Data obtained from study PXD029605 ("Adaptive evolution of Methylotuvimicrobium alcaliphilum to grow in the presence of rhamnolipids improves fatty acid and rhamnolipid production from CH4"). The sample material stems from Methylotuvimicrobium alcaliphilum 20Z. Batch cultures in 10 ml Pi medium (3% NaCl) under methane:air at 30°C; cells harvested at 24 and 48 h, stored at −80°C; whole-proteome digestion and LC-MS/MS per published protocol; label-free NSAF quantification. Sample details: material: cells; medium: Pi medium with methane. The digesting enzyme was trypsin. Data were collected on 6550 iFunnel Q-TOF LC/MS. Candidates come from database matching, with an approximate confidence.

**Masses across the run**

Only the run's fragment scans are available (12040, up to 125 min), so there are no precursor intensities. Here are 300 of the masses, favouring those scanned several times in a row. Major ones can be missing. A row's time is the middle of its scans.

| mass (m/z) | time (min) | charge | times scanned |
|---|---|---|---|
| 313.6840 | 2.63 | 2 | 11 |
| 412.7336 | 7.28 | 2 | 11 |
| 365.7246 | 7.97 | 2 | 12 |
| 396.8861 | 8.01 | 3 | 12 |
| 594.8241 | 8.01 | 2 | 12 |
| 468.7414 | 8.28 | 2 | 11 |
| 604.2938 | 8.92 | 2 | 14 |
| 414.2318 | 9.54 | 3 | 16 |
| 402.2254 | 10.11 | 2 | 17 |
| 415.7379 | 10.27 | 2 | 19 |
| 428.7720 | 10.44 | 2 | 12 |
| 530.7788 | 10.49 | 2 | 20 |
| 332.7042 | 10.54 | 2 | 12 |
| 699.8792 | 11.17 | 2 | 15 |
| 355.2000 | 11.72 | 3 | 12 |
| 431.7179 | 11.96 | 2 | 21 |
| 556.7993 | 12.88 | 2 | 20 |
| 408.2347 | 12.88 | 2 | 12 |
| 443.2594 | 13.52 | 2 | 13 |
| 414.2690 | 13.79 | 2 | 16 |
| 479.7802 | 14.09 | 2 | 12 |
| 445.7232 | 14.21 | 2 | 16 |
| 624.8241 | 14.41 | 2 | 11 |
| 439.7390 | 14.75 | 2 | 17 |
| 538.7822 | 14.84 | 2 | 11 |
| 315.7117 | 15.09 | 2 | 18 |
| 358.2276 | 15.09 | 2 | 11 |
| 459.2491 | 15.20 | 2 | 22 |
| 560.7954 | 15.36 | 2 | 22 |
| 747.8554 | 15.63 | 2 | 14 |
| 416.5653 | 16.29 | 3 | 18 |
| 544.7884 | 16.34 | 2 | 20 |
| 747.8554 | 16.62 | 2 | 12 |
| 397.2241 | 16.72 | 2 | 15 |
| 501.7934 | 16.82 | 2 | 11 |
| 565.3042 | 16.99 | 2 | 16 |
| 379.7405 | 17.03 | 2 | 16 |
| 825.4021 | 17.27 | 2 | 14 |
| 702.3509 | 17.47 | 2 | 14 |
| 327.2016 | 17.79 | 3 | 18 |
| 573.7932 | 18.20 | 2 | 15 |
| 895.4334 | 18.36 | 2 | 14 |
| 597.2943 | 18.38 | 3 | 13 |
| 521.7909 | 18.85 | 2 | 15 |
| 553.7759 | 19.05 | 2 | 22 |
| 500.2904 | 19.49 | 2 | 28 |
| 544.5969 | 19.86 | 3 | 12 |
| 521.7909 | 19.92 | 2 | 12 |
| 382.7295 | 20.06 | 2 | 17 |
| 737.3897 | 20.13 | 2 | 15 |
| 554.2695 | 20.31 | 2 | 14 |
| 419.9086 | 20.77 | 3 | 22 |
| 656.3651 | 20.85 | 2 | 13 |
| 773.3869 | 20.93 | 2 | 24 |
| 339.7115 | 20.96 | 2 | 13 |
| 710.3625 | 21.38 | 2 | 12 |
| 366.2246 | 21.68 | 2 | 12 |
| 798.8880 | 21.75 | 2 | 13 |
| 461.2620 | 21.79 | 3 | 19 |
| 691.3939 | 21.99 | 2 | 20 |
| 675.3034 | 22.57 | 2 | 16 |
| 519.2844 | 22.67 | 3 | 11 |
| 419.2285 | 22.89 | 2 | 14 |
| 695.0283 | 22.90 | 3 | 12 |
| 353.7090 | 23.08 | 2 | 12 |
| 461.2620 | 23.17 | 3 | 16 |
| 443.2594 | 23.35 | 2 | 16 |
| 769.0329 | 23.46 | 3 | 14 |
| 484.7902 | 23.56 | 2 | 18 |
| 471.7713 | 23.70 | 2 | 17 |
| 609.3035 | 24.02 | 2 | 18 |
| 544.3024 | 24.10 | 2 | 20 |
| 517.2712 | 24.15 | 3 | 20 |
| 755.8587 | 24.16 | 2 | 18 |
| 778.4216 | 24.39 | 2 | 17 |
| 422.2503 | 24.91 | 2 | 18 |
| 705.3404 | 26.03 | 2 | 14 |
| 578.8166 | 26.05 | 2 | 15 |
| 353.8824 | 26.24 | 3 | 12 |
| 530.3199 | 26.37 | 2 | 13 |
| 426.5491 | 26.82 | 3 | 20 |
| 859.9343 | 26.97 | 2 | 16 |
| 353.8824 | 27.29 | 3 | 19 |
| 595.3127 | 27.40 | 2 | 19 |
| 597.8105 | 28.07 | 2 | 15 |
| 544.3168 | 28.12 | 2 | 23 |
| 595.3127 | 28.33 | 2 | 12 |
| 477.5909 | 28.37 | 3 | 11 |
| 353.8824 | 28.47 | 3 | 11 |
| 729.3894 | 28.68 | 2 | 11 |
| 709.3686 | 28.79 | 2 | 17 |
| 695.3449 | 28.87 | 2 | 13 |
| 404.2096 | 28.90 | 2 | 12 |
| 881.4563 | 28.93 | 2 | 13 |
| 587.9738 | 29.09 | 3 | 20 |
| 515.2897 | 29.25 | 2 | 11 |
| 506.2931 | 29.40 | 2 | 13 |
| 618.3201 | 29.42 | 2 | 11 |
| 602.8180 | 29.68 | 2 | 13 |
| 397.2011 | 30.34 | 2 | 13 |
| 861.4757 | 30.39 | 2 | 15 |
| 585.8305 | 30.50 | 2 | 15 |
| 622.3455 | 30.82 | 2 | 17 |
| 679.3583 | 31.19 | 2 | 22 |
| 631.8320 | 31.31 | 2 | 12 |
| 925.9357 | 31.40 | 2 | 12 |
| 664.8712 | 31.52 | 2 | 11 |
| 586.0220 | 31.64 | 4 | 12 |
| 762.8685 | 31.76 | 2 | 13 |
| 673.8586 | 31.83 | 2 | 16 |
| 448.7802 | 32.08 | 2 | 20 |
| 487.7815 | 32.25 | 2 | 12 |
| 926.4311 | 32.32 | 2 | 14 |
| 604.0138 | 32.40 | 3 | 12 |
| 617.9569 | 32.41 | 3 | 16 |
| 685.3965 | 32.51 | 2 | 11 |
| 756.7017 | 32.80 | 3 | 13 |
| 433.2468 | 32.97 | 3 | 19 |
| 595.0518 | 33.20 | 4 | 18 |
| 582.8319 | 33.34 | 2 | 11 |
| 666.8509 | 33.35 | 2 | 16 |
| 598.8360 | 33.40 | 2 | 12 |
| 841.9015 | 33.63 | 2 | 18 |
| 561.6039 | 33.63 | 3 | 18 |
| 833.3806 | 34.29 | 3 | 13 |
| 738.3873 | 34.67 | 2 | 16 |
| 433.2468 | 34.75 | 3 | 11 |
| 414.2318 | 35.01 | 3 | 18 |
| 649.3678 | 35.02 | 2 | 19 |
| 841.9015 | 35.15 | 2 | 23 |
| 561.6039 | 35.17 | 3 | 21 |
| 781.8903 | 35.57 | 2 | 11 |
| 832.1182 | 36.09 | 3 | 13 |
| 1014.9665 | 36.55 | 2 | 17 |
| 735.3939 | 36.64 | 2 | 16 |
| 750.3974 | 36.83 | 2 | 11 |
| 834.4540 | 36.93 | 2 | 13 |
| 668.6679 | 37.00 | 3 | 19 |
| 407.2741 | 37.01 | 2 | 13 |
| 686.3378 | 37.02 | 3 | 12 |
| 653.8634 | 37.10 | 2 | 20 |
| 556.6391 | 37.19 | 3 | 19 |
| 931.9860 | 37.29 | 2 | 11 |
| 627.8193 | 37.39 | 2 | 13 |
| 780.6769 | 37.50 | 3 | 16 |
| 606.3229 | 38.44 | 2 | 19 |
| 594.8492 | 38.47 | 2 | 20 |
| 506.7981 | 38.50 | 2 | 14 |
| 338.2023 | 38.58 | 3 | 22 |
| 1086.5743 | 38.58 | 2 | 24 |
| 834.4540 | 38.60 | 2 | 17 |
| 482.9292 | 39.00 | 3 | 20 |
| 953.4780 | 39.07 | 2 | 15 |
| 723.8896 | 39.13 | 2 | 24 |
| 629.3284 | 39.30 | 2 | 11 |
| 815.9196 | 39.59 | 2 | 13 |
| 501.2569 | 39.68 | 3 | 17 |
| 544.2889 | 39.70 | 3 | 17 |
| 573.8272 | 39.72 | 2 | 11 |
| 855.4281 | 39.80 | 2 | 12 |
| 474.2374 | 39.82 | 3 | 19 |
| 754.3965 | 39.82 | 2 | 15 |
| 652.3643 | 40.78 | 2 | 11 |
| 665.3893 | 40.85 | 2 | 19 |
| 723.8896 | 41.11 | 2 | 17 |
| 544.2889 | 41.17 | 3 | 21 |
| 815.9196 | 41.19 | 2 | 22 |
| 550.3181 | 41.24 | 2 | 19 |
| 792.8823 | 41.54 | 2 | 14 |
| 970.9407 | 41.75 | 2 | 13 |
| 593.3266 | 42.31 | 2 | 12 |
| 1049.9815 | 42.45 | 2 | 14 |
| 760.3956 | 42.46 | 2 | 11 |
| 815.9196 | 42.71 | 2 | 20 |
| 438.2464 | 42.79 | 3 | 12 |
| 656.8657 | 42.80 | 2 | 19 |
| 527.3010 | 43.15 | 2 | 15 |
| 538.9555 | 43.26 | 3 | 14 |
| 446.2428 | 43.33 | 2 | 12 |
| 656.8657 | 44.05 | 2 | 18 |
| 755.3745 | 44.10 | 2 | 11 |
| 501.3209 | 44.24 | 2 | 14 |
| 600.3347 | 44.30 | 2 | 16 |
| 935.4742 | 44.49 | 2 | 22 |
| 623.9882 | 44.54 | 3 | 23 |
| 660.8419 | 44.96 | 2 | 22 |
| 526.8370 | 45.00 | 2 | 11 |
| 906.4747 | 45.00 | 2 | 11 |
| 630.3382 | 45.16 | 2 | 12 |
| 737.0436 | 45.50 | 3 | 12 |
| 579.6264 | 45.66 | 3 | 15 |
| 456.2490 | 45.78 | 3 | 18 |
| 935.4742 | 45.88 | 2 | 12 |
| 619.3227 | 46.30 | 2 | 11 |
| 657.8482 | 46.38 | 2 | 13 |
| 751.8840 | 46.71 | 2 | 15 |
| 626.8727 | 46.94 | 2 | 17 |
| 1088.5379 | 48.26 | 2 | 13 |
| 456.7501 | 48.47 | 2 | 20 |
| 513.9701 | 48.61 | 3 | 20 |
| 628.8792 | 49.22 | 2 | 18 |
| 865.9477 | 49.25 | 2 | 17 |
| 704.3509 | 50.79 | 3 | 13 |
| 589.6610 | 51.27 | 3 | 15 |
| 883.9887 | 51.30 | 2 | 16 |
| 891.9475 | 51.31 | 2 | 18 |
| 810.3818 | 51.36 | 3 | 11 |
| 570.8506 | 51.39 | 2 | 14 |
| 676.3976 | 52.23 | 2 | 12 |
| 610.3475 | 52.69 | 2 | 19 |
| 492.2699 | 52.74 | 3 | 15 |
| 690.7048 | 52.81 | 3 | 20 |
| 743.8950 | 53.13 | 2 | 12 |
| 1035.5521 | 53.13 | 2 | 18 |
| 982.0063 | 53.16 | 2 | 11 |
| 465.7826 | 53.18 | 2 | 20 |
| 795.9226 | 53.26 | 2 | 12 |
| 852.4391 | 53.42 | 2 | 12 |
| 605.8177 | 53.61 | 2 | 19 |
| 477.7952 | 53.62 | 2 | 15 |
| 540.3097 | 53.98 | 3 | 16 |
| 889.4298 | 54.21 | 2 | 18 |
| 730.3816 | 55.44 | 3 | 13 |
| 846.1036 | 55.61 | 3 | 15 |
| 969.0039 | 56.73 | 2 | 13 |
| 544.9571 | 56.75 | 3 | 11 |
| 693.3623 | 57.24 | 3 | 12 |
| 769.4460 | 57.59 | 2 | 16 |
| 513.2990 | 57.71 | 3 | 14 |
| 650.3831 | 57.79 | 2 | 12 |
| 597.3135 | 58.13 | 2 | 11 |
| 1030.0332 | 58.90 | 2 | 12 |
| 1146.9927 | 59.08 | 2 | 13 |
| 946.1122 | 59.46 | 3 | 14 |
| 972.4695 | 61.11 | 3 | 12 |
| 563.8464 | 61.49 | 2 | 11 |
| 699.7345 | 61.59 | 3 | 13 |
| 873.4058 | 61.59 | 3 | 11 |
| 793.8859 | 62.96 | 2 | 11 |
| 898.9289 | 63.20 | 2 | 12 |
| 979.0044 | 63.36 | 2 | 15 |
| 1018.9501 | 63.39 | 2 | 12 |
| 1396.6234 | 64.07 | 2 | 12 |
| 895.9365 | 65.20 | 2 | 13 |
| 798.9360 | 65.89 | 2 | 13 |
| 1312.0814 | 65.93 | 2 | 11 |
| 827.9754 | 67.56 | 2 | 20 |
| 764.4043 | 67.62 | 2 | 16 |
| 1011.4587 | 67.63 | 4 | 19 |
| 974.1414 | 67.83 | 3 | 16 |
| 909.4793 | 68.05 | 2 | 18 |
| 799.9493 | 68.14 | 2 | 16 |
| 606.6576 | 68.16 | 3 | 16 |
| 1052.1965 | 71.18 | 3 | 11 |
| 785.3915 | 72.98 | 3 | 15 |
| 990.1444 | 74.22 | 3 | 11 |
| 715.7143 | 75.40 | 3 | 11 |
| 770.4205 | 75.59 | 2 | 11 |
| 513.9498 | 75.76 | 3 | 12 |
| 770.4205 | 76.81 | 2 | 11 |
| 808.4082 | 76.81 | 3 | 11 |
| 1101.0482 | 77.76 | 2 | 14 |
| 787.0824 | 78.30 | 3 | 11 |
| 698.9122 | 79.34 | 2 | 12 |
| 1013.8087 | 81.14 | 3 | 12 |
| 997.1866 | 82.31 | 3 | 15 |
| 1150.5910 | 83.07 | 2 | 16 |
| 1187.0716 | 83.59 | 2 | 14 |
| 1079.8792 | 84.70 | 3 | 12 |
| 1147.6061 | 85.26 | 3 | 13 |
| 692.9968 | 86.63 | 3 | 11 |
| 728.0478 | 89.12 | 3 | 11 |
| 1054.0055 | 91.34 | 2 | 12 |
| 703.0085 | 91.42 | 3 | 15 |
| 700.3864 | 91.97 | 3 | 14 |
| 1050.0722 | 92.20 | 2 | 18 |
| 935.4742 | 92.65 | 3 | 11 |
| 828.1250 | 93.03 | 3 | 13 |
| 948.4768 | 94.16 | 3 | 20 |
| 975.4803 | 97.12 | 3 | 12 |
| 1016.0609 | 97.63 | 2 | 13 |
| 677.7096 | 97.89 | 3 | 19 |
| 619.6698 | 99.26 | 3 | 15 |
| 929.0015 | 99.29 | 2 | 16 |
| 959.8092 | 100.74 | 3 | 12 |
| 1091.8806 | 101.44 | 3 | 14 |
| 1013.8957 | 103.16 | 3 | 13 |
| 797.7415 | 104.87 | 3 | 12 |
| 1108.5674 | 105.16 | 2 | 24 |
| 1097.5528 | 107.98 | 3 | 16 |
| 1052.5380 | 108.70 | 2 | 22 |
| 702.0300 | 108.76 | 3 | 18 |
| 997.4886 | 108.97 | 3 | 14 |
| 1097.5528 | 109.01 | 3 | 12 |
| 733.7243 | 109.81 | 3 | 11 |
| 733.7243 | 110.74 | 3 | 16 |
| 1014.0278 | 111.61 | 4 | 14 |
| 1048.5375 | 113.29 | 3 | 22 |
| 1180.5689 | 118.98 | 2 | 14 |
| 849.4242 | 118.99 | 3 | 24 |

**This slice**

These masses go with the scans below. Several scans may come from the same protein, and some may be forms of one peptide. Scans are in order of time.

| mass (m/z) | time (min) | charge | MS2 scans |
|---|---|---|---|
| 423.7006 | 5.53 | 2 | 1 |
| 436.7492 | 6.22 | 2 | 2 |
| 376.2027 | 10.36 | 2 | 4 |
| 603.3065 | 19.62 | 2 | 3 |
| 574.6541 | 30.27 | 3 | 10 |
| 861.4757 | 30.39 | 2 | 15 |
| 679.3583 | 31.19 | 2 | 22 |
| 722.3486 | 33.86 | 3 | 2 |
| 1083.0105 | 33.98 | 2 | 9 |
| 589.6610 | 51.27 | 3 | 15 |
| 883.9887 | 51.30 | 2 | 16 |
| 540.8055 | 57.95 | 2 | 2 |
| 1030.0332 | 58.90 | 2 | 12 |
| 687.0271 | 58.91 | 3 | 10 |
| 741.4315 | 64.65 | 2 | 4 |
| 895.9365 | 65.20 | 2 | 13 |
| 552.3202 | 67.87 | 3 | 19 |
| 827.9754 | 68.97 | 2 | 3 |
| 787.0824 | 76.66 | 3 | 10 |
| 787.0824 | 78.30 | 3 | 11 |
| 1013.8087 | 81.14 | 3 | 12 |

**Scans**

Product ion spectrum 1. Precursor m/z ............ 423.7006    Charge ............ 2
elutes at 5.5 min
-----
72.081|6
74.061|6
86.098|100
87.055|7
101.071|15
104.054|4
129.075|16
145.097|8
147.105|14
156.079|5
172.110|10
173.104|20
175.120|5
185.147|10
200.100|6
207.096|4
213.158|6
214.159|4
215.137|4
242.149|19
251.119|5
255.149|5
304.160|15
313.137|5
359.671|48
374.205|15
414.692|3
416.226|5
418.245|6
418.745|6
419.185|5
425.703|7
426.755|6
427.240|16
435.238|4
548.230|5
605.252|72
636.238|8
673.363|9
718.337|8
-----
Peak identities: [(86.098, "Imm-L/I"), (101.071, "a(2)"), (175.120, "y(1)"), (242.149, "b(3)"), (304.160, "y(2)"), (359.671, "y(6)^2"), (414.692, "p-H2O^2"), (419.185, "y(3)"), (548.230, "y(4)"), (605.252, "y(5)"), (718.337, "y(6)")]
Possible peptides:
* GAIGEDER [99%]
Source protein: ATP synthase subunit beta (atpD, G4SWW9)

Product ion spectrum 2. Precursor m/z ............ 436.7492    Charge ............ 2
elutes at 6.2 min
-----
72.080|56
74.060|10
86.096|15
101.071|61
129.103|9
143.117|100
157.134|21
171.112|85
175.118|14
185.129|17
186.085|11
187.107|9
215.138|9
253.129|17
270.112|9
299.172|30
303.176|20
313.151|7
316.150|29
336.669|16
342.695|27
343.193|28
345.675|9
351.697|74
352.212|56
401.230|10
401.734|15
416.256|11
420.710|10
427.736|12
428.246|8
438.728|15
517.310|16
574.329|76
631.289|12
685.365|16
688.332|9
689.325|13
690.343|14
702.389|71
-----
Peak identities: [(72.080, "Imm-V"), (74.060, "Imm-T"), (86.096, "Imm-L/I"), (101.071, "Imm-Q"), (143.117, "a(2)"), (171.112, "b(2)"), (175.118, "y(1)"), (186.085, "int QG"), (215.138, "int TL"), (299.172, "b(3)"), (303.176, "y(2)"), (342.695, "y(6)-H2O^2"), (343.193, "int TLQ"), (351.697, "y(6)^2"), (401.230, "y(7)^2"), (416.256, "y(3)"), (517.310, "y(4)"), (574.329, "y(5)"), (685.365, "y(6)-NH3"), (702.389, "y(6)")]
Possible peptides:
* AVQGTLQR [99%]
Source protein: ATP synthase subunit beta (atpD, G4SWW9)

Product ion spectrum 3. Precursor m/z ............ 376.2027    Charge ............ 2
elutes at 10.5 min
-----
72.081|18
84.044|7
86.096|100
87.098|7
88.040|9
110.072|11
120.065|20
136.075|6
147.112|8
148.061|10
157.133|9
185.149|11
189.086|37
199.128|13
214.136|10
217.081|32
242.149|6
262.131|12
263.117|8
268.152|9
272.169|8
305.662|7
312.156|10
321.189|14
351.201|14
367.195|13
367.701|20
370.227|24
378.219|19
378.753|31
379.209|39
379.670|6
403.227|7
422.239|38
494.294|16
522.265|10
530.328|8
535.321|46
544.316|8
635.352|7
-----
Peak identities: [(86.096, "Imm-L/I"), (87.098, "Imm-L/I isotope"), (88.040, "a(1)"), (147.112, "y(1)"), (189.086, "a(2)"), (217.081, "b(2)"), (242.149, "int IAG"), (312.156, "b(3)-H2O"), (351.201, "y(3)"), (367.195, "p-H2O^2"), (422.239, "y(4)"), (535.321, "y(5)")]
Possible peptides:
* DTIAGFK [95%]
Source protein: ATP synthase subunit beta (atpD, G4SWW9)

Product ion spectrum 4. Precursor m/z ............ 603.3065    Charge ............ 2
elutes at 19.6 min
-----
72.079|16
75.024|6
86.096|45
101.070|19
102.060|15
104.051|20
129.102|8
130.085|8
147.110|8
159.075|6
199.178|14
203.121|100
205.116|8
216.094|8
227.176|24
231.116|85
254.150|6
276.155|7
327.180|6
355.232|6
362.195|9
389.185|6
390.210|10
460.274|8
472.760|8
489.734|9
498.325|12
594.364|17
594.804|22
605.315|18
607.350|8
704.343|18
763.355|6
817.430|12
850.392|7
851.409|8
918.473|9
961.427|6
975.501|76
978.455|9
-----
Peak identities: [(72.079, "Imm-V"), (86.096, "Imm-L/I"), (104.051, "Imm-M"), (129.102, "y(1)-H2O"), (130.085, "y(1)-NH3"), (147.110, "y(1)"), (159.075, "int GT"), (203.121, "a(2)"), (231.116, "b(2)"), (276.155, "y(2)"), (389.185, "b(4)"), (460.274, "y(4)"), (594.804, "p-NH3^2"), (704.343, "y(6)"), (817.430, "y(7)"), (918.473, "y(8)"), (975.501, "y(9)")]
Possible peptides:
* MVGTIDEALEK [99%]
Source protein: ATP synthase subunit beta (atpD, G4SWW9)

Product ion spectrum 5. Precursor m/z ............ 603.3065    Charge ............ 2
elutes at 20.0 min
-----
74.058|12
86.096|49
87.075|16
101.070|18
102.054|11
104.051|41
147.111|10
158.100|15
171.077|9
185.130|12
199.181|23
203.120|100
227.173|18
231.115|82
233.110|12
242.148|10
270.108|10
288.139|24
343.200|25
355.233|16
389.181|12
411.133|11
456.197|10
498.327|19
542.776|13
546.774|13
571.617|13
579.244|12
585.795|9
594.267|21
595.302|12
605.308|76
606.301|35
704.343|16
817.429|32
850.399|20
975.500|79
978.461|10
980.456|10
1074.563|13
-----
Same precursor as scan 4 and at about the same time. Shared peaks include scan 4's b(2), b(4), y(1), y(6), y(7) and y(9).
Peak identities: [(86.096, "Imm-L/I"), (102.054, "Imm-E"), (104.051, "Imm-M"), (147.111, "y(1)"), (203.120, "a(2)"), (231.115, "b(2)"), (288.139, "b(3)"), (389.181, "b(4)"), (704.343, "y(6)"), (817.429, "y(7)"), (975.500, "y(9)"), (1074.563, "y(10)")]
Possible peptides:
* MVGTIDEALEK [99%]
Source protein: ATP synthase subunit beta (atpD, G4SWW9)

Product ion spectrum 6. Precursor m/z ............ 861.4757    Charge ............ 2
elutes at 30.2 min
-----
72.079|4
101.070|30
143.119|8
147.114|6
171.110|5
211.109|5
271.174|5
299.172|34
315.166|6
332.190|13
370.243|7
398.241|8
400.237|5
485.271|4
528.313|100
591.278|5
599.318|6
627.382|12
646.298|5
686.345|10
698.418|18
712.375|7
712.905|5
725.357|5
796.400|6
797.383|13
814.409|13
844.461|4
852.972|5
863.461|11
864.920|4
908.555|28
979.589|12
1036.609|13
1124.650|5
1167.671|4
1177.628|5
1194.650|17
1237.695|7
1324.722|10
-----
Peak identities: [(72.079, "Imm-V"), (101.070, "Imm-Q"), (143.119, "a(2)"), (147.114, "y(1)"), (171.110, "b(2)"), (271.174, "a(3)"), (299.172, "b(3)"), (315.166, "y(3)-NH3"), (332.190, "y(3)"), (370.243, "a(4)"), (398.241, "b(4)"), (485.271, "b(5)"), (528.313, "y(5)"), (599.318, "b(6)"), (627.382, "y(6)"), (686.345, "b(7)"), (698.418, "y(7)"), (725.357, "b(8)-H2O"), (796.400, "b(9)-H2O"), (797.383, "b(9)-NH3"), (814.409, "b(9)"), (852.972, "p-NH3^2"), (908.555, "y(9)"), (979.589, "y(10)"), (1036.609, "y(11)"), (1177.628, "b(13)-NH3"), (1194.650, "b(13)"), (1237.695, "y(13)"), (1324.722, "y(14)")]
Possible peptides:
* GLQVSNSGAPIAVPVGQK [99%]
Source protein: ATP synthase subunit beta (atpD, G4SWW9)

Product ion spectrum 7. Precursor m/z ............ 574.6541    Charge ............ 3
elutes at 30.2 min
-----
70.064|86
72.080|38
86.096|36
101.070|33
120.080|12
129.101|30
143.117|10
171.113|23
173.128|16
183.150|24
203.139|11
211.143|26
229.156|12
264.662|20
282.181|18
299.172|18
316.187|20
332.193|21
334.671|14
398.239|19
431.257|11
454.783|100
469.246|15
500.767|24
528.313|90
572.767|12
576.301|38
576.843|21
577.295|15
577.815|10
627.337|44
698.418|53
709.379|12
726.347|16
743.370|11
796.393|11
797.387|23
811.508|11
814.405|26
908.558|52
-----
Same neutral mass as scan 6, at another charge and at about the same time. Shared peaks include scan 6's b(2), b(3), b(4), b(9), y(3), y(5), y(7) and y(9).
Peak identities: [(70.064, "Imm-P"), (72.080, "Imm-V"), (86.096, "Imm-L/I"), (101.070, "Imm-Q"), (129.101, "y(1)-H2O"), (143.117, "a(2)"), (171.113, "b(2)"), (183.150, "int PI-CO"), (211.143, "int PI"), (264.662, "y(5)^2"), (282.181, "int API"), (299.172, "b(3)"), (332.193, "y(3)"), (398.239, "b(4)"), (431.257, "y(4)"), (454.783, "y(9)^2"), (528.313, "y(5)"), (698.418, "y(7)"), (726.347, "b(8)-NH3"), (743.370, "b(8)"), (796.393, "b(9)-H2O"), (797.387, "b(9)-NH3"), (811.508, "y(8)"), (814.405, "b(9)"), (908.558, "y(9)")]
Possible peptides:
* GLQVSNSGAPIAVPVGQK [99%]
Source protein: ATP synthase subunit beta (atpD, G4SWW9)

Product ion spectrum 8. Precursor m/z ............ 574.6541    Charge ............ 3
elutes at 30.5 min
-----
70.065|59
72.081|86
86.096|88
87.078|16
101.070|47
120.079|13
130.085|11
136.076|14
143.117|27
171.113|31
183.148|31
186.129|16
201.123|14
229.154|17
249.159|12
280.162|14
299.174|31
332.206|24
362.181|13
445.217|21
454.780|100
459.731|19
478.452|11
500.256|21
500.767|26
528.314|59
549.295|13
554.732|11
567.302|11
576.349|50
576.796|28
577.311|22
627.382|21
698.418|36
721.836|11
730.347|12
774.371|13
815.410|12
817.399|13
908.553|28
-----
Same precursor as scan 7 and at about the same time. Shared peaks include scan 7's b(2), b(3), y(5), y(7), y(9) and y(9)^2.
Peak identities: [(70.065, "Imm-P"), (72.081, "Imm-V"), (86.096, "Imm-L/I"), (101.070, "Imm-Q"), (130.085, "y(1)-NH3"), (143.117, "a(2)"), (171.113, "b(2)"), (299.174, "b(3)"), (454.780, "y(9)^2"), (528.314, "y(5)"), (627.382, "y(6)"), (698.418, "y(7)"), (908.553, "y(9)")]
Possible peptides:
* GLQVSNSGAPIAVPVGQK [90%]
Source protein: ATP synthase subunit beta (atpD, G4SWW9)

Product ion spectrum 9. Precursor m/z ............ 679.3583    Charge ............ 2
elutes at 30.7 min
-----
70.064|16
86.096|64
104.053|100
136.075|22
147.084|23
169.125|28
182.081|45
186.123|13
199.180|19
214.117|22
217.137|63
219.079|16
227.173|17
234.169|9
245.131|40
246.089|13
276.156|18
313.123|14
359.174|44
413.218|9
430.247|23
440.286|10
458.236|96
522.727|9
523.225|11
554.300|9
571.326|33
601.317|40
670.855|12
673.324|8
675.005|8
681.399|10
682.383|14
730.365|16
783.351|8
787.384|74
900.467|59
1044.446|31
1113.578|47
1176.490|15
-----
Peak identities: [(70.064, "Imm-P"), (86.096, "Imm-L/I"), (104.053, "Imm-M"), (186.123, "int NV-CO"), (214.117, "int NV"), (217.137, "a(2)"), (245.131, "b(2)"), (246.089, "int MN"), (276.156, "y(2)"), (359.174, "b(3)"), (554.300, "b(5)-NH3"), (571.326, "b(5)"), (601.317, "y(5)"), (730.365, "y(6)"), (787.384, "y(7)"), (900.467, "y(8)"), (1113.578, "y(10)")]
Possible peptides:
* IMNVLGEPIDEK [90%]
Source protein: ATP synthase subunit beta (atpD, G4SWW9)

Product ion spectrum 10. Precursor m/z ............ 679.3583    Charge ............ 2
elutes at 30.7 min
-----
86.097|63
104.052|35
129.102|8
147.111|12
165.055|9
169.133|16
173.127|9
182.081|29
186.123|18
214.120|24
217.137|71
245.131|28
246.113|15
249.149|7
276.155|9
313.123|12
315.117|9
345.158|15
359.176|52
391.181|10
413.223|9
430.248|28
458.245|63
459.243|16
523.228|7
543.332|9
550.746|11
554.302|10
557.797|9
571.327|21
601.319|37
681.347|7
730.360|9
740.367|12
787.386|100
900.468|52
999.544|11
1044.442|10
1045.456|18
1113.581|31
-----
The same precursor as scan 9 and at about the same time. Shared peaks include that scan's b(3), b(5), y(2), y(5), y(6), y(7), y(8) and y(10).
Peak identities: [(86.097, "Imm-L/I"), (104.052, "Imm-M"), (129.102, "y(1)-H2O"), (147.111, "y(1)"), (186.123, "int NV-CO"), (214.120, "int NV"), (217.137, "a(2)"), (245.131, "b(2)"), (276.155, "y(2)"), (345.158, "int MNV"), (359.176, "b(3)"), (391.181, "y(3)"), (430.248, "a(4)"), (458.245, "b(4)"), (543.332, "a(5)"), (554.302, "b(5)-NH3"), (571.327, "b(5)"), (601.319, "y(5)"), (730.360, "y(6)"), (740.367, "b(7)-NH3"), (787.386, "y(7)"), (900.468, "y(8)"), (999.544, "y(9)"), (1113.581, "y(10)")]
Possible peptides:
* IMNVLGEPIDEK [90%]
Source protein: ATP synthase subunit beta (atpD, G4SWW9)

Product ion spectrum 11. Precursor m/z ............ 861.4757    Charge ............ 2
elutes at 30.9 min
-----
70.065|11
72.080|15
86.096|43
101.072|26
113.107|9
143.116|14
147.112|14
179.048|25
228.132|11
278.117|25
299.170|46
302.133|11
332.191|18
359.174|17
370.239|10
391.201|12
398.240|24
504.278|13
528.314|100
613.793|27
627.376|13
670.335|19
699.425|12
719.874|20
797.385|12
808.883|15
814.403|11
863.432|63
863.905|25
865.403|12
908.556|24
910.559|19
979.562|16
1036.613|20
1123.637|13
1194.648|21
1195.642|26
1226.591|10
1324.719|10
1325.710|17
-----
The same precursor as scan 6. The peaks in common include scan 6's b(13), y(1), y(3), y(5), y(6), y(9), y(11) and y(14).
Peak identities: [(70.065, "Imm-P"), (72.080, "Imm-V"), (86.096, "Imm-L/I"), (101.072, "Imm-Q"), (143.116, "a(2)"), (147.112, "y(1)"), (228.132, "int QV"), (299.170, "b(3)"), (332.191, "y(3)"), (398.240, "b(4)"), (528.314, "y(5)"), (627.376, "y(6)"), (797.385, "b(9)-NH3"), (814.403, "b(9)"), (908.556, "y(9)"), (1036.613, "y(11)"), (1123.637, "y(12)"), (1194.648, "b(13)"), (1195.642, "b(13) isotope"), (1324.719, "y(14)")]
Possible peptides:
* GLQVSNSGAPIAVPVGQK [99%]
Source protein: ATP synthase subunit beta (atpD, G4SWW9)

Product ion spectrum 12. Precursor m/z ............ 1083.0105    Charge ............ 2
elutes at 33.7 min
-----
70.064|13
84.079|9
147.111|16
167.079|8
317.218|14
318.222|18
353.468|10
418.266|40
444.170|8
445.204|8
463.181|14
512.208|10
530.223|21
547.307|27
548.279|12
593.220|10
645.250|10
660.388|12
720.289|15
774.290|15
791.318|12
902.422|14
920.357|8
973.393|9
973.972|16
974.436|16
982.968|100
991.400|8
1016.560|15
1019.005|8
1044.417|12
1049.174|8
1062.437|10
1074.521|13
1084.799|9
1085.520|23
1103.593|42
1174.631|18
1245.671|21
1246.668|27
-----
Peak identities: [(70.064, "Imm-P"), (84.079, "Imm-K-NH3"), (147.111, "y(1)"), (317.218, "y(3)"), (418.266, "y(4)"), (444.170, "int DEQA"), (463.181, "int PSYD"), (530.223, "b(5)-H2O"), (547.307, "y(5)"), (645.250, "b(6)-H2O"), (660.388, "y(6)"), (774.290, "b(7)-H2O"), (920.357, "b(8)"), (973.393, "b(9)-H2O"), (973.972, "y(18)-H2O^2"), (982.968, "y(18)^2"), (991.400, "b(9)"), (1016.560, "y(9)"), (1044.417, "b(10)-H2O"), (1062.437, "b(10)"), (1103.593, "y(10)"), (1174.631, "y(11)"), (1245.671, "y(12)"), (1246.668, "y(12) isotope")]
Possible peptides:
* EAPSYDEQAASNELLETGIK [99%]
Source protein: ATP synthase subunit beta (atpD, G4SWW9)

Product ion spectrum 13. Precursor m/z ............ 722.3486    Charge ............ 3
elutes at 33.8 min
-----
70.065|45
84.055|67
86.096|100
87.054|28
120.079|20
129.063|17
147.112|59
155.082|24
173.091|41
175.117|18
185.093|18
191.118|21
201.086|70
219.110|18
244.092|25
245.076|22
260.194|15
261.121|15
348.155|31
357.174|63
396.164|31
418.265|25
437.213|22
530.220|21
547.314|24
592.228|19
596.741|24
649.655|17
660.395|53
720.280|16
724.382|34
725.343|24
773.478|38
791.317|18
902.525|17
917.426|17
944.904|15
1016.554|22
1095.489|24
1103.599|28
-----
Same neutral mass as scan 12, in a different charge state and at about the same time. The peaks in common include scan 12's y(1), y(4), y(5), y(6), y(9) and y(10).
Peak identities: [(70.065, "Imm-P"), (86.096, "Imm-L/I"), (87.054, "Imm-N"), (147.112, "y(1)"), (173.091, "a(2)"), (185.093, "int PS"), (201.086, "b(2)"), (244.092, "int NE"), (245.076, "int DE"), (260.194, "y(2)"), (348.155, "int PSY"), (357.174, "int NEL"), (418.265, "y(4)"), (530.220, "b(5)-H2O"), (547.314, "y(5)"), (592.228, "int PSYDE"), (660.395, "y(6)"), (720.280, "int PSYDEQ"), (773.478, "y(7)"), (902.525, "y(8)"), (1016.554, "y(9)"), (1103.599, "y(10)")]
Possible peptides:
* EAPSYDEQAASNELLETGIK [90%]
Source protein: ATP synthase subunit beta (atpD, G4SWW9)

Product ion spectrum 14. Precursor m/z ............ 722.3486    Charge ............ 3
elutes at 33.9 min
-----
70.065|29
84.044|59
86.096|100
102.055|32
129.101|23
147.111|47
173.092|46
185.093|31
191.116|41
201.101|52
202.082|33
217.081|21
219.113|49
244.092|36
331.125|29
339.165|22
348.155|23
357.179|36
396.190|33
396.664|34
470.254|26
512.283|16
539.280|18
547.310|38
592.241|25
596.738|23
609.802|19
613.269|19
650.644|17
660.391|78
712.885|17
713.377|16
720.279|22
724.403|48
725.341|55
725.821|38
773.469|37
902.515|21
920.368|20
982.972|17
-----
The same precursor as scan 13 and at about the same time. Shared peaks include that scan's y(1), y(5), y(6), y(7) and y(8).
Peak identities: [(70.065, "Imm-P"), (84.044, "Imm-E-H2O"), (86.096, "Imm-L/I"), (102.055, "a(1)"), (129.101, "y(1)-H2O"), (147.111, "y(1)"), (173.092, "a(2)"), (331.125, "int SNE"), (348.155, "int PSY"), (547.310, "y(5)"), (660.391, "y(6)"), (720.279, "int PSYDEQ"), (773.469, "y(7)"), (902.515, "y(8)"), (920.368, "b(8)"), (982.972, "y(18)^2")]
Possible peptides:
* EAPSYDEQAASNELLETGIK [90%]
Source protein: ATP synthase subunit beta (atpD, G4SWW9)

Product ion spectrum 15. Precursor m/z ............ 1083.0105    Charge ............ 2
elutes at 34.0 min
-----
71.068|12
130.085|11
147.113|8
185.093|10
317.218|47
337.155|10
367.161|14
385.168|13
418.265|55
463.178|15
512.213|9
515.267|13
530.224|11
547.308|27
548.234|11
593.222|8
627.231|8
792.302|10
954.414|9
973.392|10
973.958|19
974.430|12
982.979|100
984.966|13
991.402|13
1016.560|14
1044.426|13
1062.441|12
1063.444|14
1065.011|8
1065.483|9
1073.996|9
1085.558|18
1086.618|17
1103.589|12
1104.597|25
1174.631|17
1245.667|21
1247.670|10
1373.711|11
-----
The same precursor as scan 12 and at about the same time. Shared peaks include scan 12's y(3), y(4), y(5), y(9), y(10), y(11), y(12) and y(18)^2.
Peak identities: [(130.085, "y(1)-NH3"), (147.113, "y(1)"), (185.093, "int PS"), (317.218, "y(3)"), (367.161, "b(4)-H2O"), (385.168, "b(4)"), (418.265, "y(4)"), (463.178, "int PSYD"), (530.224, "b(5)-H2O"), (547.308, "y(5)"), (548.234, "b(5)"), (792.302, "b(7)"), (973.392, "b(9)-H2O"), (973.958, "y(18)-H2O^2"), (982.979, "y(18)^2"), (991.402, "b(9)"), (1016.560, "y(9)"), (1044.426, "b(10)-H2O"), (1062.441, "b(10)"), (1063.444, "b(10) isotope"), (1073.996, "p-H2O^2"), (1103.589, "y(10)"), (1174.631, "y(11)"), (1245.667, "y(12)"), (1373.711, "y(13)")]
Possible peptides:
* EAPSYDEQAASNELLETGIK [99%]
Source protein: ATP synthase subunit beta (atpD, G4SWW9)

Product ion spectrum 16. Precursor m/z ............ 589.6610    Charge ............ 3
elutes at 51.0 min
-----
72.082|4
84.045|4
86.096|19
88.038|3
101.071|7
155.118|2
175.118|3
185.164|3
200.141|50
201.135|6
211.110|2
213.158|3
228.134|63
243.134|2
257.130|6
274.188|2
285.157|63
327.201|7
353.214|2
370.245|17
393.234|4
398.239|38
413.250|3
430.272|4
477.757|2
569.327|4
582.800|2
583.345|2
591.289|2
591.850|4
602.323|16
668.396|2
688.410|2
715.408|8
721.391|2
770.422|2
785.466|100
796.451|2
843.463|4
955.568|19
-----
Peak identities: [(72.082, "Imm-V"), (84.045, "Imm-E-H2O"), (86.096, "Imm-L/I"), (88.038, "Imm-D"), (101.071, "Imm-Q"), (175.118, "y(1)"), (185.164, "int LV-CO"), (200.141, "a(2)"), (211.110, "b(2)-NH3"), (213.158, "int LV"), (228.134, "b(2)"), (243.134, "int LE"), (274.188, "y(2)"), (327.201, "b(3)"), (413.250, "y(4)-NH3"), (430.272, "y(4)"), (477.757, "y(9)-NH3^2"), (569.327, "b(5)"), (602.323, "y(6)"), (668.396, "b(6)"), (715.408, "y(7)"), (770.422, "y(14)^2"), (796.451, "b(7)"), (843.463, "y(8)")]
Possible peptides:
* NLVLEVQQQLGDGVVR [99%]
Source protein: ATP synthase subunit beta (atpD, G4SWW9)

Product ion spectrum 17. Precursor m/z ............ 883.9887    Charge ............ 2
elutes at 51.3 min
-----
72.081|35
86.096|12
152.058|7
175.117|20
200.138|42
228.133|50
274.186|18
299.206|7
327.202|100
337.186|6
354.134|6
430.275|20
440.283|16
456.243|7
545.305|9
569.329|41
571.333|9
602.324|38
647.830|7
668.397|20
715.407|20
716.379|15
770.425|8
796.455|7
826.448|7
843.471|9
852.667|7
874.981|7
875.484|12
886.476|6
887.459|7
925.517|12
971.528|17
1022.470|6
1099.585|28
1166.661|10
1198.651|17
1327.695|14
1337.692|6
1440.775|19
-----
Same neutral mass as scan 16, in a different charge state and at about the same time. Recurring here: scan 16's b(7), y(1), y(2), y(4), y(6), y(7), y(8) and y(14)^2.
Peak identities: [(72.081, "Imm-V"), (86.096, "Imm-L/I"), (175.117, "y(1)"), (200.138, "a(2)"), (228.133, "b(2)"), (274.186, "y(2)"), (299.206, "a(3)"), (327.202, "b(3)"), (430.275, "y(4)"), (440.283, "b(4)"), (545.305, "y(5)"), (569.329, "b(5)"), (602.324, "y(6)"), (668.397, "b(6)"), (715.407, "y(7)"), (770.425, "y(14)^2"), (796.455, "b(7)"), (826.448, "y(8)-NH3"), (843.471, "y(8)"), (874.981, "p-H2O^2"), (875.484, "p-NH3^2"), (971.528, "y(9)"), (1099.585, "y(10)"), (1198.651, "y(11)"), (1327.695, "y(12)"), (1337.692, "b(12)"), (1440.775, "y(13)")]
Possible peptides:
* NLVLEVQQQLGDGVVR [99%]
Source protein: ATP synthase subunit beta (atpD, G4SWW9)

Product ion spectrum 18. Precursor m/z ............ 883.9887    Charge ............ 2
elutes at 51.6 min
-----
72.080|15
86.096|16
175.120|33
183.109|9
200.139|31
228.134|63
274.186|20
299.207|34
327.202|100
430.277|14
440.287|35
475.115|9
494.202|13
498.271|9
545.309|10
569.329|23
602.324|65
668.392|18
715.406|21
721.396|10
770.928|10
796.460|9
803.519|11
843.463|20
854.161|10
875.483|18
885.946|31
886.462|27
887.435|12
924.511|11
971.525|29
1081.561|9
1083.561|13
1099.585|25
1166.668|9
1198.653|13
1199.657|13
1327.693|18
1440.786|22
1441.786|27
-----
Same precursor as scan 17 and at about the same time. The peaks in common include scan 17's y(6), y(7), y(8), y(9), y(10), y(11), y(12) and y(13).
Peak identities: [(72.080, "Imm-V"), (86.096, "Imm-L/I"), (175.120, "y(1)"), (200.139, "a(2)"), (228.134, "b(2)"), (274.186, "y(2)"), (299.207, "a(3)"), (327.202, "b(3)"), (430.277, "y(4)"), (440.287, "b(4)"), (498.271, "int QQQL"), (545.309, "y(5)"), (569.329, "b(5)"), (602.324, "y(6)"), (668.392, "b(6)"), (715.406, "y(7)"), (796.460, "b(7)"), (843.463, "y(8)"), (875.483, "p-NH3^2"), (924.511, "b(8)"), (971.525, "y(9)"), (1081.561, "y(10)-H2O"), (1099.585, "y(10)"), (1198.653, "y(11)"), (1199.657, "y(11) isotope"), (1327.693, "y(12)"), (1440.786, "y(13)"), (1441.786, "y(13) isotope")]
Possible peptides:
* NLVLEVQQQLGDGVVR [99%]
Source protein: ATP synthase subunit beta (atpD, G4SWW9)

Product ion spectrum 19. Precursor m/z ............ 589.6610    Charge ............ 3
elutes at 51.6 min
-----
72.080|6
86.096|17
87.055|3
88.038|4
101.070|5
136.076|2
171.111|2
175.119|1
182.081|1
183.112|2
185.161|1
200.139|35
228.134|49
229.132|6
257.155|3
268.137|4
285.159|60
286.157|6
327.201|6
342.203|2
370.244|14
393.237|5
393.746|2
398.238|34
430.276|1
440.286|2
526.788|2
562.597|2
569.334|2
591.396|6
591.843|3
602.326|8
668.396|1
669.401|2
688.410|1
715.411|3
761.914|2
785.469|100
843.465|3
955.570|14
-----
Same precursor as scan 16. Shared peaks include scan 16's b(3), b(5), b(6), y(1), y(4), y(6), y(7) and y(8).
Peak identities: [(72.080, "Imm-V"), (86.096, "Imm-L/I"), (87.055, "a(1)"), (88.038, "Imm-D"), (101.070, "Imm-Q"), (175.119, "y(1)"), (200.139, "a(2)"), (228.134, "b(2)"), (327.201, "b(3)"), (342.203, "int VLE"), (430.276, "y(4)"), (440.286, "b(4)"), (569.334, "b(5)"), (602.326, "y(6)"), (668.396, "b(6)"), (715.411, "y(7)"), (761.914, "y(14)-NH3^2"), (843.465, "y(8)")]
Possible peptides:
* NLVLEVQQQLGDGVVR [99%]
Source protein: ATP synthase subunit beta (atpD, G4SWW9)

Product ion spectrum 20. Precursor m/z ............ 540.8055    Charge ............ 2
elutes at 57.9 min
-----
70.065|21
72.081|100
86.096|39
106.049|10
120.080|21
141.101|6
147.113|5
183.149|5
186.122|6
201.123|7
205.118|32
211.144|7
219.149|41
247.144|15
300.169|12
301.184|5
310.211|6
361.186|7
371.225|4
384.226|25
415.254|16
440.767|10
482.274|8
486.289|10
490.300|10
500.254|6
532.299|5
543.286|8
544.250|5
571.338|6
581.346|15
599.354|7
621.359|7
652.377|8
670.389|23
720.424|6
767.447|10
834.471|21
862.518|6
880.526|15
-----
Peak identities: [(72.081, "Imm-V"), (86.096, "Imm-L/I"), (120.080, "Imm-F"), (147.113, "y(1)"), (219.149, "a(2)"), (247.144, "b(2)"), (361.186, "b(3)"), (532.299, "p-NH3^2"), (621.359, "y(5)"), (720.424, "y(6)"), (834.471, "y(7)")]
Possible peptides:
* FVNVVDLFK [99%]
Source protein: Probable phosphoketolase (xfp, G4T0C6)

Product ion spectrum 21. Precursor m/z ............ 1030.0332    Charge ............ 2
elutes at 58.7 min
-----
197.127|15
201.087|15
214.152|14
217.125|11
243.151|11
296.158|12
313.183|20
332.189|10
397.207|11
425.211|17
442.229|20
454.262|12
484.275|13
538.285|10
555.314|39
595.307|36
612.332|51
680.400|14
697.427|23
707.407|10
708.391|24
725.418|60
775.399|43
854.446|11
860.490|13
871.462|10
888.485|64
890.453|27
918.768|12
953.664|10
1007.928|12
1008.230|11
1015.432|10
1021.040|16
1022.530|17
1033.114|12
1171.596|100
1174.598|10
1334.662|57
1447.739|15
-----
Peak identities: [(201.087, "int AE"), (214.152, "a(2)"), (296.158, "b(3)-NH3"), (313.183, "b(3)"), (397.207, "int PAID"), (442.229, "b(4)"), (538.285, "b(5)-NH3"), (555.314, "b(5)"), (595.307, "b(6)-NH3"), (612.332, "b(6)"), (697.427, "a(7)"), (707.407, "b(7)-H2O"), (708.391, "b(7)-NH3"), (725.418, "b(7)"), (775.399, "y(7)"), (860.490, "a(8)"), (871.462, "b(8)-NH3"), (888.485, "b(8)"), (1021.040, "p-H2O^2"), (1171.596, "y(11)"), (1334.662, "y(12)"), (1447.739, "y(13)")]
Possible peptides:
* QIAELGIYPAIDPLDSTSR [90%]
Source protein: ATP synthase subunit beta (atpD, G4SWW9)

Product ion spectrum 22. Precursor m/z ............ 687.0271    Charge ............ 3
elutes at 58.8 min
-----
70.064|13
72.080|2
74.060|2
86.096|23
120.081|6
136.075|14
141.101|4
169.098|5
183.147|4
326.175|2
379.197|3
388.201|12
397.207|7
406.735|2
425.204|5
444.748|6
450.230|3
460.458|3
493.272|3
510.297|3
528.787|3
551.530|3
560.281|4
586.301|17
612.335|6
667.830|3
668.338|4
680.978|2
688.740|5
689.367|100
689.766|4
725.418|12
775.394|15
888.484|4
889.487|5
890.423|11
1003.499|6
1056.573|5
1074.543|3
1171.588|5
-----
The same neutral mass as scan 21, in a different charge state and at about the same time. Recurring here: scan 21's b(6), b(7), b(8), y(7) and y(11).
Peak identities: [(70.064, "Imm-P"), (74.060, "Imm-T"), (86.096, "Imm-L/I"), (136.075, "Imm-Y"), (141.101, "int PA-CO"), (169.098, "int PA"), (379.197, "y(7)-H2O^2"), (388.201, "y(7)^2"), (397.207, "int PAID"), (425.204, "b(4)-NH3"), (450.230, "y(4)"), (586.301, "y(11)^2"), (612.335, "b(6)"), (667.830, "y(12)^2"), (668.338, "y(12)^2 isotope"), (725.418, "b(7)"), (775.394, "y(7)"), (888.484, "b(8)"), (890.423, "y(8)"), (1003.499, "y(9)"), (1056.573, "b(10)"), (1074.543, "y(10)"), (1171.588, "y(11)")]
Possible peptides:
* QIAELGIYPAIDPLDSTSR [90%]
Source protein: ATP synthase subunit beta (atpD, G4SWW9)

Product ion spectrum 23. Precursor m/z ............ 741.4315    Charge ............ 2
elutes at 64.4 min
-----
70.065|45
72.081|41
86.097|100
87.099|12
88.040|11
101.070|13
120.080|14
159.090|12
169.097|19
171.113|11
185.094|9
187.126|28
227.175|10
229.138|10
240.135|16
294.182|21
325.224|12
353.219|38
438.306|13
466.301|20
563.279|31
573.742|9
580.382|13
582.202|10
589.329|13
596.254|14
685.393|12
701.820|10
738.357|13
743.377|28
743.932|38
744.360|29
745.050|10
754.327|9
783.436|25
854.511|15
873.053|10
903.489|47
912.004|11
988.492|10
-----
Peak identities: [(70.065, "Imm-P"), (72.081, "Imm-V"), (86.097, "Imm-L/I"), (87.099, "Imm-L/I isotope"), (88.040, "Imm-D"), (120.080, "Imm-F"), (169.097, "int PA"), (171.113, "int IG"), (227.175, "int LI"), (240.135, "int PAA"), (294.182, "y(2)"), (325.224, "a(4)"), (353.219, "b(4)"), (438.306, "a(5)"), (466.301, "b(5)"), (563.279, "y(5)"), (903.489, "y(9)")]
Possible peptides:
* IPAALIGAVLPGDFK [90%]
Source protein: Phenylalanine--tRNA ligase beta subunit (pheT, G4T3A2)

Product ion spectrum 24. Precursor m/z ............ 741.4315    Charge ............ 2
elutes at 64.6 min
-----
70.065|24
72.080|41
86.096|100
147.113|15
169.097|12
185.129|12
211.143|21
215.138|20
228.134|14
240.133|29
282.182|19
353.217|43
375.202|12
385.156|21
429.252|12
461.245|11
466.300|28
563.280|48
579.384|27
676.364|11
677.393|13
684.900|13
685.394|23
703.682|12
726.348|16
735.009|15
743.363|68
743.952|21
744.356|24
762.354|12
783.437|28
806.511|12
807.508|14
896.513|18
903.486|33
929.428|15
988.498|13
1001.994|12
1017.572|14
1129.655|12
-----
The same precursor as scan 23 and at about the same time. The peaks in common include scan 23's b(4), b(5), y(5) and y(9).
Peak identities: [(70.065, "Imm-P"), (72.080, "Imm-V"), (86.096, "Imm-L/I"), (147.113, "y(1)"), (169.097, "int PA"), (185.129, "int AL"), (211.143, "b(2)"), (228.134, "int GAV"), (240.133, "int PAA"), (282.182, "b(3)"), (353.217, "b(4)"), (466.300, "b(5)"), (563.280, "y(5)"), (579.384, "b(6)"), (676.364, "y(6)"), (684.900, "y(14)^2"), (806.511, "b(9)"), (903.486, "y(9)"), (1129.655, "y(11)")]
Possible peptides:
* IPAALIGAVLPGDFK [90%]
Source protein: Phenylalanine--tRNA ligase beta subunit (pheT, G4T3A2)

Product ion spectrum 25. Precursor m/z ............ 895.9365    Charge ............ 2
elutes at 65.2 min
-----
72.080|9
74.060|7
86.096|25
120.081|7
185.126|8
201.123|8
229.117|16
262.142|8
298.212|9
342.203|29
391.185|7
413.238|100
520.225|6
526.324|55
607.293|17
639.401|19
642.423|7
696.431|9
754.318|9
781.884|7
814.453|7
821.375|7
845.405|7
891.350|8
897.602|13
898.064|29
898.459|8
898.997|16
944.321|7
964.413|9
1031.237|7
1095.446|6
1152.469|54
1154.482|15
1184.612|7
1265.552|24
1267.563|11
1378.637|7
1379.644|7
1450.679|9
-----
Peak identities: [(86.096, "Imm-L/I"), (185.126, "int IA"), (201.123, "a(2)"), (229.117, "b(2)"), (262.142, "y(2)"), (298.212, "int IIA"), (342.203, "b(3)"), (391.185, "y(3)"), (413.238, "b(4)"), (520.225, "y(4)"), (526.324, "b(5)"), (639.401, "b(6)"), (696.431, "b(7)"), (781.884, "y(14)^2"), (964.413, "y(8)"), (1095.446, "y(9)"), (1152.469, "y(10)"), (1184.612, "b(11)"), (1265.552, "y(11)"), (1378.637, "y(12)"), (1379.644, "y(12) isotope")]
Possible peptides:
* DIIAILGMDELSEEDK [99%]
Source protein: ATP synthase subunit beta (atpD, G4SWW9)

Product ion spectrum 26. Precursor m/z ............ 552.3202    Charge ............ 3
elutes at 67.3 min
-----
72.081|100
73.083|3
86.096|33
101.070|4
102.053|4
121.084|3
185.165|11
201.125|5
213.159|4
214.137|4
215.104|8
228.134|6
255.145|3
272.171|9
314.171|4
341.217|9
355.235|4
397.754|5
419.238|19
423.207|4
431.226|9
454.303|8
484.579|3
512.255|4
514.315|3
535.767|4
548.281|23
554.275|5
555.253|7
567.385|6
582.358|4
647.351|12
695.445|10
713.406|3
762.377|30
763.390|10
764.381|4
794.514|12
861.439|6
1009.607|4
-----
Peak identities: [(72.081, "Imm-V"), (73.083, "Imm-V isotope"), (86.096, "Imm-L/I"), (101.070, "Imm-Q"), (102.053, "Imm-E"), (185.165, "a(2)"), (213.159, "b(2)"), (215.104, "int VD"), (228.134, "int VQ"), (255.145, "y(2)-NH3"), (272.171, "y(2)"), (314.171, "int VVD"), (341.217, "b(3)"), (355.235, "int QII"), (419.238, "y(3)"), (431.226, "y(7)^2"), (454.303, "b(4)"), (548.281, "y(4)"), (567.385, "b(5)"), (647.351, "y(5)"), (695.445, "b(7)"), (762.377, "y(6)"), (794.514, "b(8)"), (861.439, "y(7)")]
Possible peptides:
* IVQIIGAVVDVEFPR [99%]
Source protein: ATP synthase subunit beta (atpD, G4SWW9)

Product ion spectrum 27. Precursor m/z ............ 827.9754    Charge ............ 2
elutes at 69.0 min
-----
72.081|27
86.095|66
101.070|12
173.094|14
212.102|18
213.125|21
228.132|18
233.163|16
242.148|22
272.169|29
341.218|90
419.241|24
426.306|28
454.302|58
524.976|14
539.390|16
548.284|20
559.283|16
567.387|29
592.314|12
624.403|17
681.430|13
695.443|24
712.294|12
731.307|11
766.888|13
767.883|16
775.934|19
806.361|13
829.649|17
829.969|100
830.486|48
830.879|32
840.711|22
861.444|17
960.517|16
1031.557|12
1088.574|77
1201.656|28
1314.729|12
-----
Same neutral mass as scan 26, in a different charge state, but 2 min later. The peaks in common include scan 26's b(3), b(4), b(5), b(7), y(2), y(3), y(4) and y(7).
Peak identities: [(72.081, "Imm-V"), (86.095, "Imm-L/I"), (101.070, "Imm-Q"), (228.132, "int VQ"), (242.148, "int QI"), (272.169, "y(2)"), (341.218, "b(3)"), (419.241, "y(3)"), (426.306, "a(4)"), (454.302, "b(4)"), (539.390, "a(5)"), (548.284, "y(4)"), (567.387, "b(5)"), (624.403, "b(6)"), (695.443, "b(7)"), (861.444, "y(7)"), (960.517, "y(8)"), (1031.557, "y(9)"), (1088.574, "y(10)"), (1201.656, "y(11)"), (1314.729, "y(12)")]
Possible peptides:
* IVQIIGAVVDVEFPR [99%]
Source protein: ATP synthase subunit beta (atpD, G4SWW9)

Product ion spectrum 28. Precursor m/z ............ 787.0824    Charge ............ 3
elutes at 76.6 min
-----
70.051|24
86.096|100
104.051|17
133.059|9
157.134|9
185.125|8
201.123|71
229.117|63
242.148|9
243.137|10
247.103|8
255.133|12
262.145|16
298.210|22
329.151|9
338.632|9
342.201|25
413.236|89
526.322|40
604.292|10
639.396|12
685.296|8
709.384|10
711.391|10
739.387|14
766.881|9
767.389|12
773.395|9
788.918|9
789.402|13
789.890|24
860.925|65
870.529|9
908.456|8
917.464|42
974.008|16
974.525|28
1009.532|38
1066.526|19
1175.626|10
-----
Relative to scan 25, the neutral mass is about 568.37 Da heavier. Shared peaks include that scan's b(2), b(3), b(4), b(5) and b(6).
Peak identities: [(86.096, "Imm-L/I"), (104.051, "Imm-M"), (201.123, "a(2)"), (229.117, "b(2)"), (298.210, "int IIA"), (342.201, "b(3)"), (413.236, "b(4)"), (526.322, "b(5)"), (639.396, "b(6)"), (709.384, "y(12)^2"), (766.881, "y(13)^2"), (767.389, "y(13)^2 isotope"), (860.925, "y(15)^2"), (908.456, "y(16)-H2O^2"), (917.464, "y(16)^2"), (974.008, "y(17)^2"), (1009.532, "y(18)^2"), (1175.626, "y(10)")]
Possible peptides:
* DIIAILGMDELSEEDKLIVSR [90%]
Source protein: ATP synthase subunit beta (atpD, G4SWW9)

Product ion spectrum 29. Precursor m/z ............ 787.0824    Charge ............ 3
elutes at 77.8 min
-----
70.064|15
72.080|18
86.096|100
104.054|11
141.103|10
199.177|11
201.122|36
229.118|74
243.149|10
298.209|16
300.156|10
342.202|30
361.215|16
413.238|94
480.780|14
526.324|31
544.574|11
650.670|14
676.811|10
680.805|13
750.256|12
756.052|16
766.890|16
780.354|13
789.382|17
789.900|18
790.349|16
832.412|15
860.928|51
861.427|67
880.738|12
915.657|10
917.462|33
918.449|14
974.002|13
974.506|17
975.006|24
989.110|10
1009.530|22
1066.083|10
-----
Same precursor as scan 28. Recurring here: that scan's b(3), b(4), b(5), y(13)^2, y(15)^2, y(16)^2, y(17)^2 and y(18)^2.
Peak identities: [(72.080, "Imm-V"), (86.096, "Imm-L/I"), (104.054, "Imm-M"), (201.122, "a(2)"), (229.118, "b(2)"), (298.209, "int IIA"), (342.202, "b(3)"), (361.215, "y(3)"), (413.238, "b(4)"), (526.324, "b(5)"), (766.890, "y(13)^2"), (832.412, "y(14)^2"), (860.928, "y(15)^2"), (861.427, "y(15)^2 isotope"), (917.462, "y(16)^2"), (974.002, "y(17)^2"), (974.506, "y(17)^2 isotope"), (975.006, "y(17)^2 2nd isotope"), (1009.530, "y(18)^2"), (1066.083, "y(19)^2")]
Possible peptides:
* DIIAILGMDELSEEDKLIVSR [90%]
Source protein: ATP synthase subunit beta (atpD, G4SWW9)

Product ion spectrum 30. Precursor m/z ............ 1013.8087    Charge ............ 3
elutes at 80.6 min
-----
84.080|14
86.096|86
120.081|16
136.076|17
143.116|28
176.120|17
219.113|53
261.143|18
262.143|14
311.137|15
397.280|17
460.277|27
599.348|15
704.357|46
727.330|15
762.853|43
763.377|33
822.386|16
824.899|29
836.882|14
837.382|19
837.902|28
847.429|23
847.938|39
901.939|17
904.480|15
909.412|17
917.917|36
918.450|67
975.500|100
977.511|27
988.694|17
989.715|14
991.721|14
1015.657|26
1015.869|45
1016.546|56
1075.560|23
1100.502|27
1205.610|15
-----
Peak identities: [(84.080, "Imm-K-NH3"), (86.096, "Imm-L/I"), (120.081, "Imm-F"), (136.076, "Imm-Y"), (143.116, "a(2)"), (460.277, "y(4)"), (727.330, "b(13)^2"), (762.853, "b(14)^2"), (909.412, "b(16)-NH3^2"), (917.917, "b(16)^2"), (975.500, "y(9)"), (1205.610, "y(11)")]
Possible peptides:
* GIIDGEYDHVPEQAFYMVGTIDEALEK [60%]
* something else [40%]
Source protein: ATP synthase subunit beta (atpD, G4SWW9), if the peptide is right

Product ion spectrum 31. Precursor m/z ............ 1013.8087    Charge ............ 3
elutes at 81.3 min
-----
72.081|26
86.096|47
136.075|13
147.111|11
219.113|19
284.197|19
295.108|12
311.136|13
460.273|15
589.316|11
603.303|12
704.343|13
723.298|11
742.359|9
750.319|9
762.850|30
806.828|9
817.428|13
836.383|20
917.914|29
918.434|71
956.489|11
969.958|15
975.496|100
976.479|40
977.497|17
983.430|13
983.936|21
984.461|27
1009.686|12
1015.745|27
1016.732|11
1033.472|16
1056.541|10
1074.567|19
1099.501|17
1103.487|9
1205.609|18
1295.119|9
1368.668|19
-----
Against scan 4, this peptide measures about 1833.81 Da heavier. The peaks in common include scan 4's y(1), y(4), y(6), y(7) and y(9).
Peak identities: [(72.081, "Imm-V"), (86.096, "Imm-L/I"), (136.075, "Imm-Y"), (147.111, "y(1)"), (219.113, "int AF"), (284.197, "b(3)"), (295.108, "int YM"), (311.136, "int FY"), (460.273, "y(4)"), (589.316, "y(5)"), (603.303, "y(11)^2"), (704.343, "y(6)"), (762.850, "b(14)^2"), (817.428, "y(7)"), (836.383, "b(15)^2"), (917.914, "b(16)^2"), (975.496, "y(9)"), (983.430, "b(17)^2"), (983.936, "b(17)^2 isotope"), (1056.541, "y(10)-H2O"), (1074.567, "y(10)"), (1099.501, "b(10)"), (1103.487, "b(20)-NH3^2"), (1205.609, "y(11)"), (1368.668, "y(12)")]
Possible peptides:
* GIIDGEYDHVPEQAFYMVGTIDEALEK [90%]
Source protein: ATP synthase subunit beta (atpD, G4SWW9)

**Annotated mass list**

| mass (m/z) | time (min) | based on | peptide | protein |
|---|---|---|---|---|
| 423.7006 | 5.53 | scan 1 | GAIGEDER | atpD |
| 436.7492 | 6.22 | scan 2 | AVQGTLQR | atpD |
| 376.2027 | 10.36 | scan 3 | DTIAGFK | atpD |
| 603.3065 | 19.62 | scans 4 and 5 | MVGTIDEALEK | atpD |
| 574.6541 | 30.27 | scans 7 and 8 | GLQVSNSGAPIAVPVGQK | atpD |
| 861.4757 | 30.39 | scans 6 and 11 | GLQVSNSGAPIAVPVGQK | atpD |
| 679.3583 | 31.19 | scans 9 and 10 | IMNVLGEPIDEK | atpD |
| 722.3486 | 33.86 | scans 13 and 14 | EAPSYDEQAASNELLETGIK | atpD |
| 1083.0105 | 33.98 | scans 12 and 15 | EAPSYDEQAASNELLETGIK | atpD |
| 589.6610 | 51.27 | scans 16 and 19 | NLVLEVQQQLGDGVVR | atpD |
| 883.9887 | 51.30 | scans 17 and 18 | NLVLEVQQQLGDGVVR | atpD |
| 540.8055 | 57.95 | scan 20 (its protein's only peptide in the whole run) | FVNVVDLFK | xfp (rests on one peptide) |
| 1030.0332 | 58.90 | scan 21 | QIAELGIYPAIDPLDSTSR | atpD |
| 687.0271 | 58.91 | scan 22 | QIAELGIYPAIDPLDSTSR | atpD |
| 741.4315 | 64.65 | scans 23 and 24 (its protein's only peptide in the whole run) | IPAALIGAVLPGDFK | pheT (rests on one peptide) |
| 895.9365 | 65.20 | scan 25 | DIIAILGMDELSEEDK | atpD |
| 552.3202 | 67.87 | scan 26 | IVQIIGAVVDVEFPR | atpD |
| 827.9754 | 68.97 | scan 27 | IVQIIGAVVDVEFPR | atpD |
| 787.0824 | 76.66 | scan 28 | DIIAILGMDELSEEDKLIVSR | atpD |
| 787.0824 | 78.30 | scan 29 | DIIAILGMDELSEEDKLIVSR | atpD |
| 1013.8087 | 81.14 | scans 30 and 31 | GIIDGEYDHVPEQAFYMVGTIDEALEK | atpD |

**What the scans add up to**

- Scans 1, 2, 3, 4, 5, 6, 7, 8, 9, 10, 11, 12, 13, 14, 15, 16, 17, 18, 19, 21, 22, 25, 26, 27, 28, 29 and 31: 13 peptides of ATP synthase subunit beta (atpD, G4SWW9). These scans cover residues 6-20, 36-51, 64-81, 86-105, 111-130, 323-341, 358-365, 371-391 and 421-454 of its 460 residues. Scan 30 may belong here too.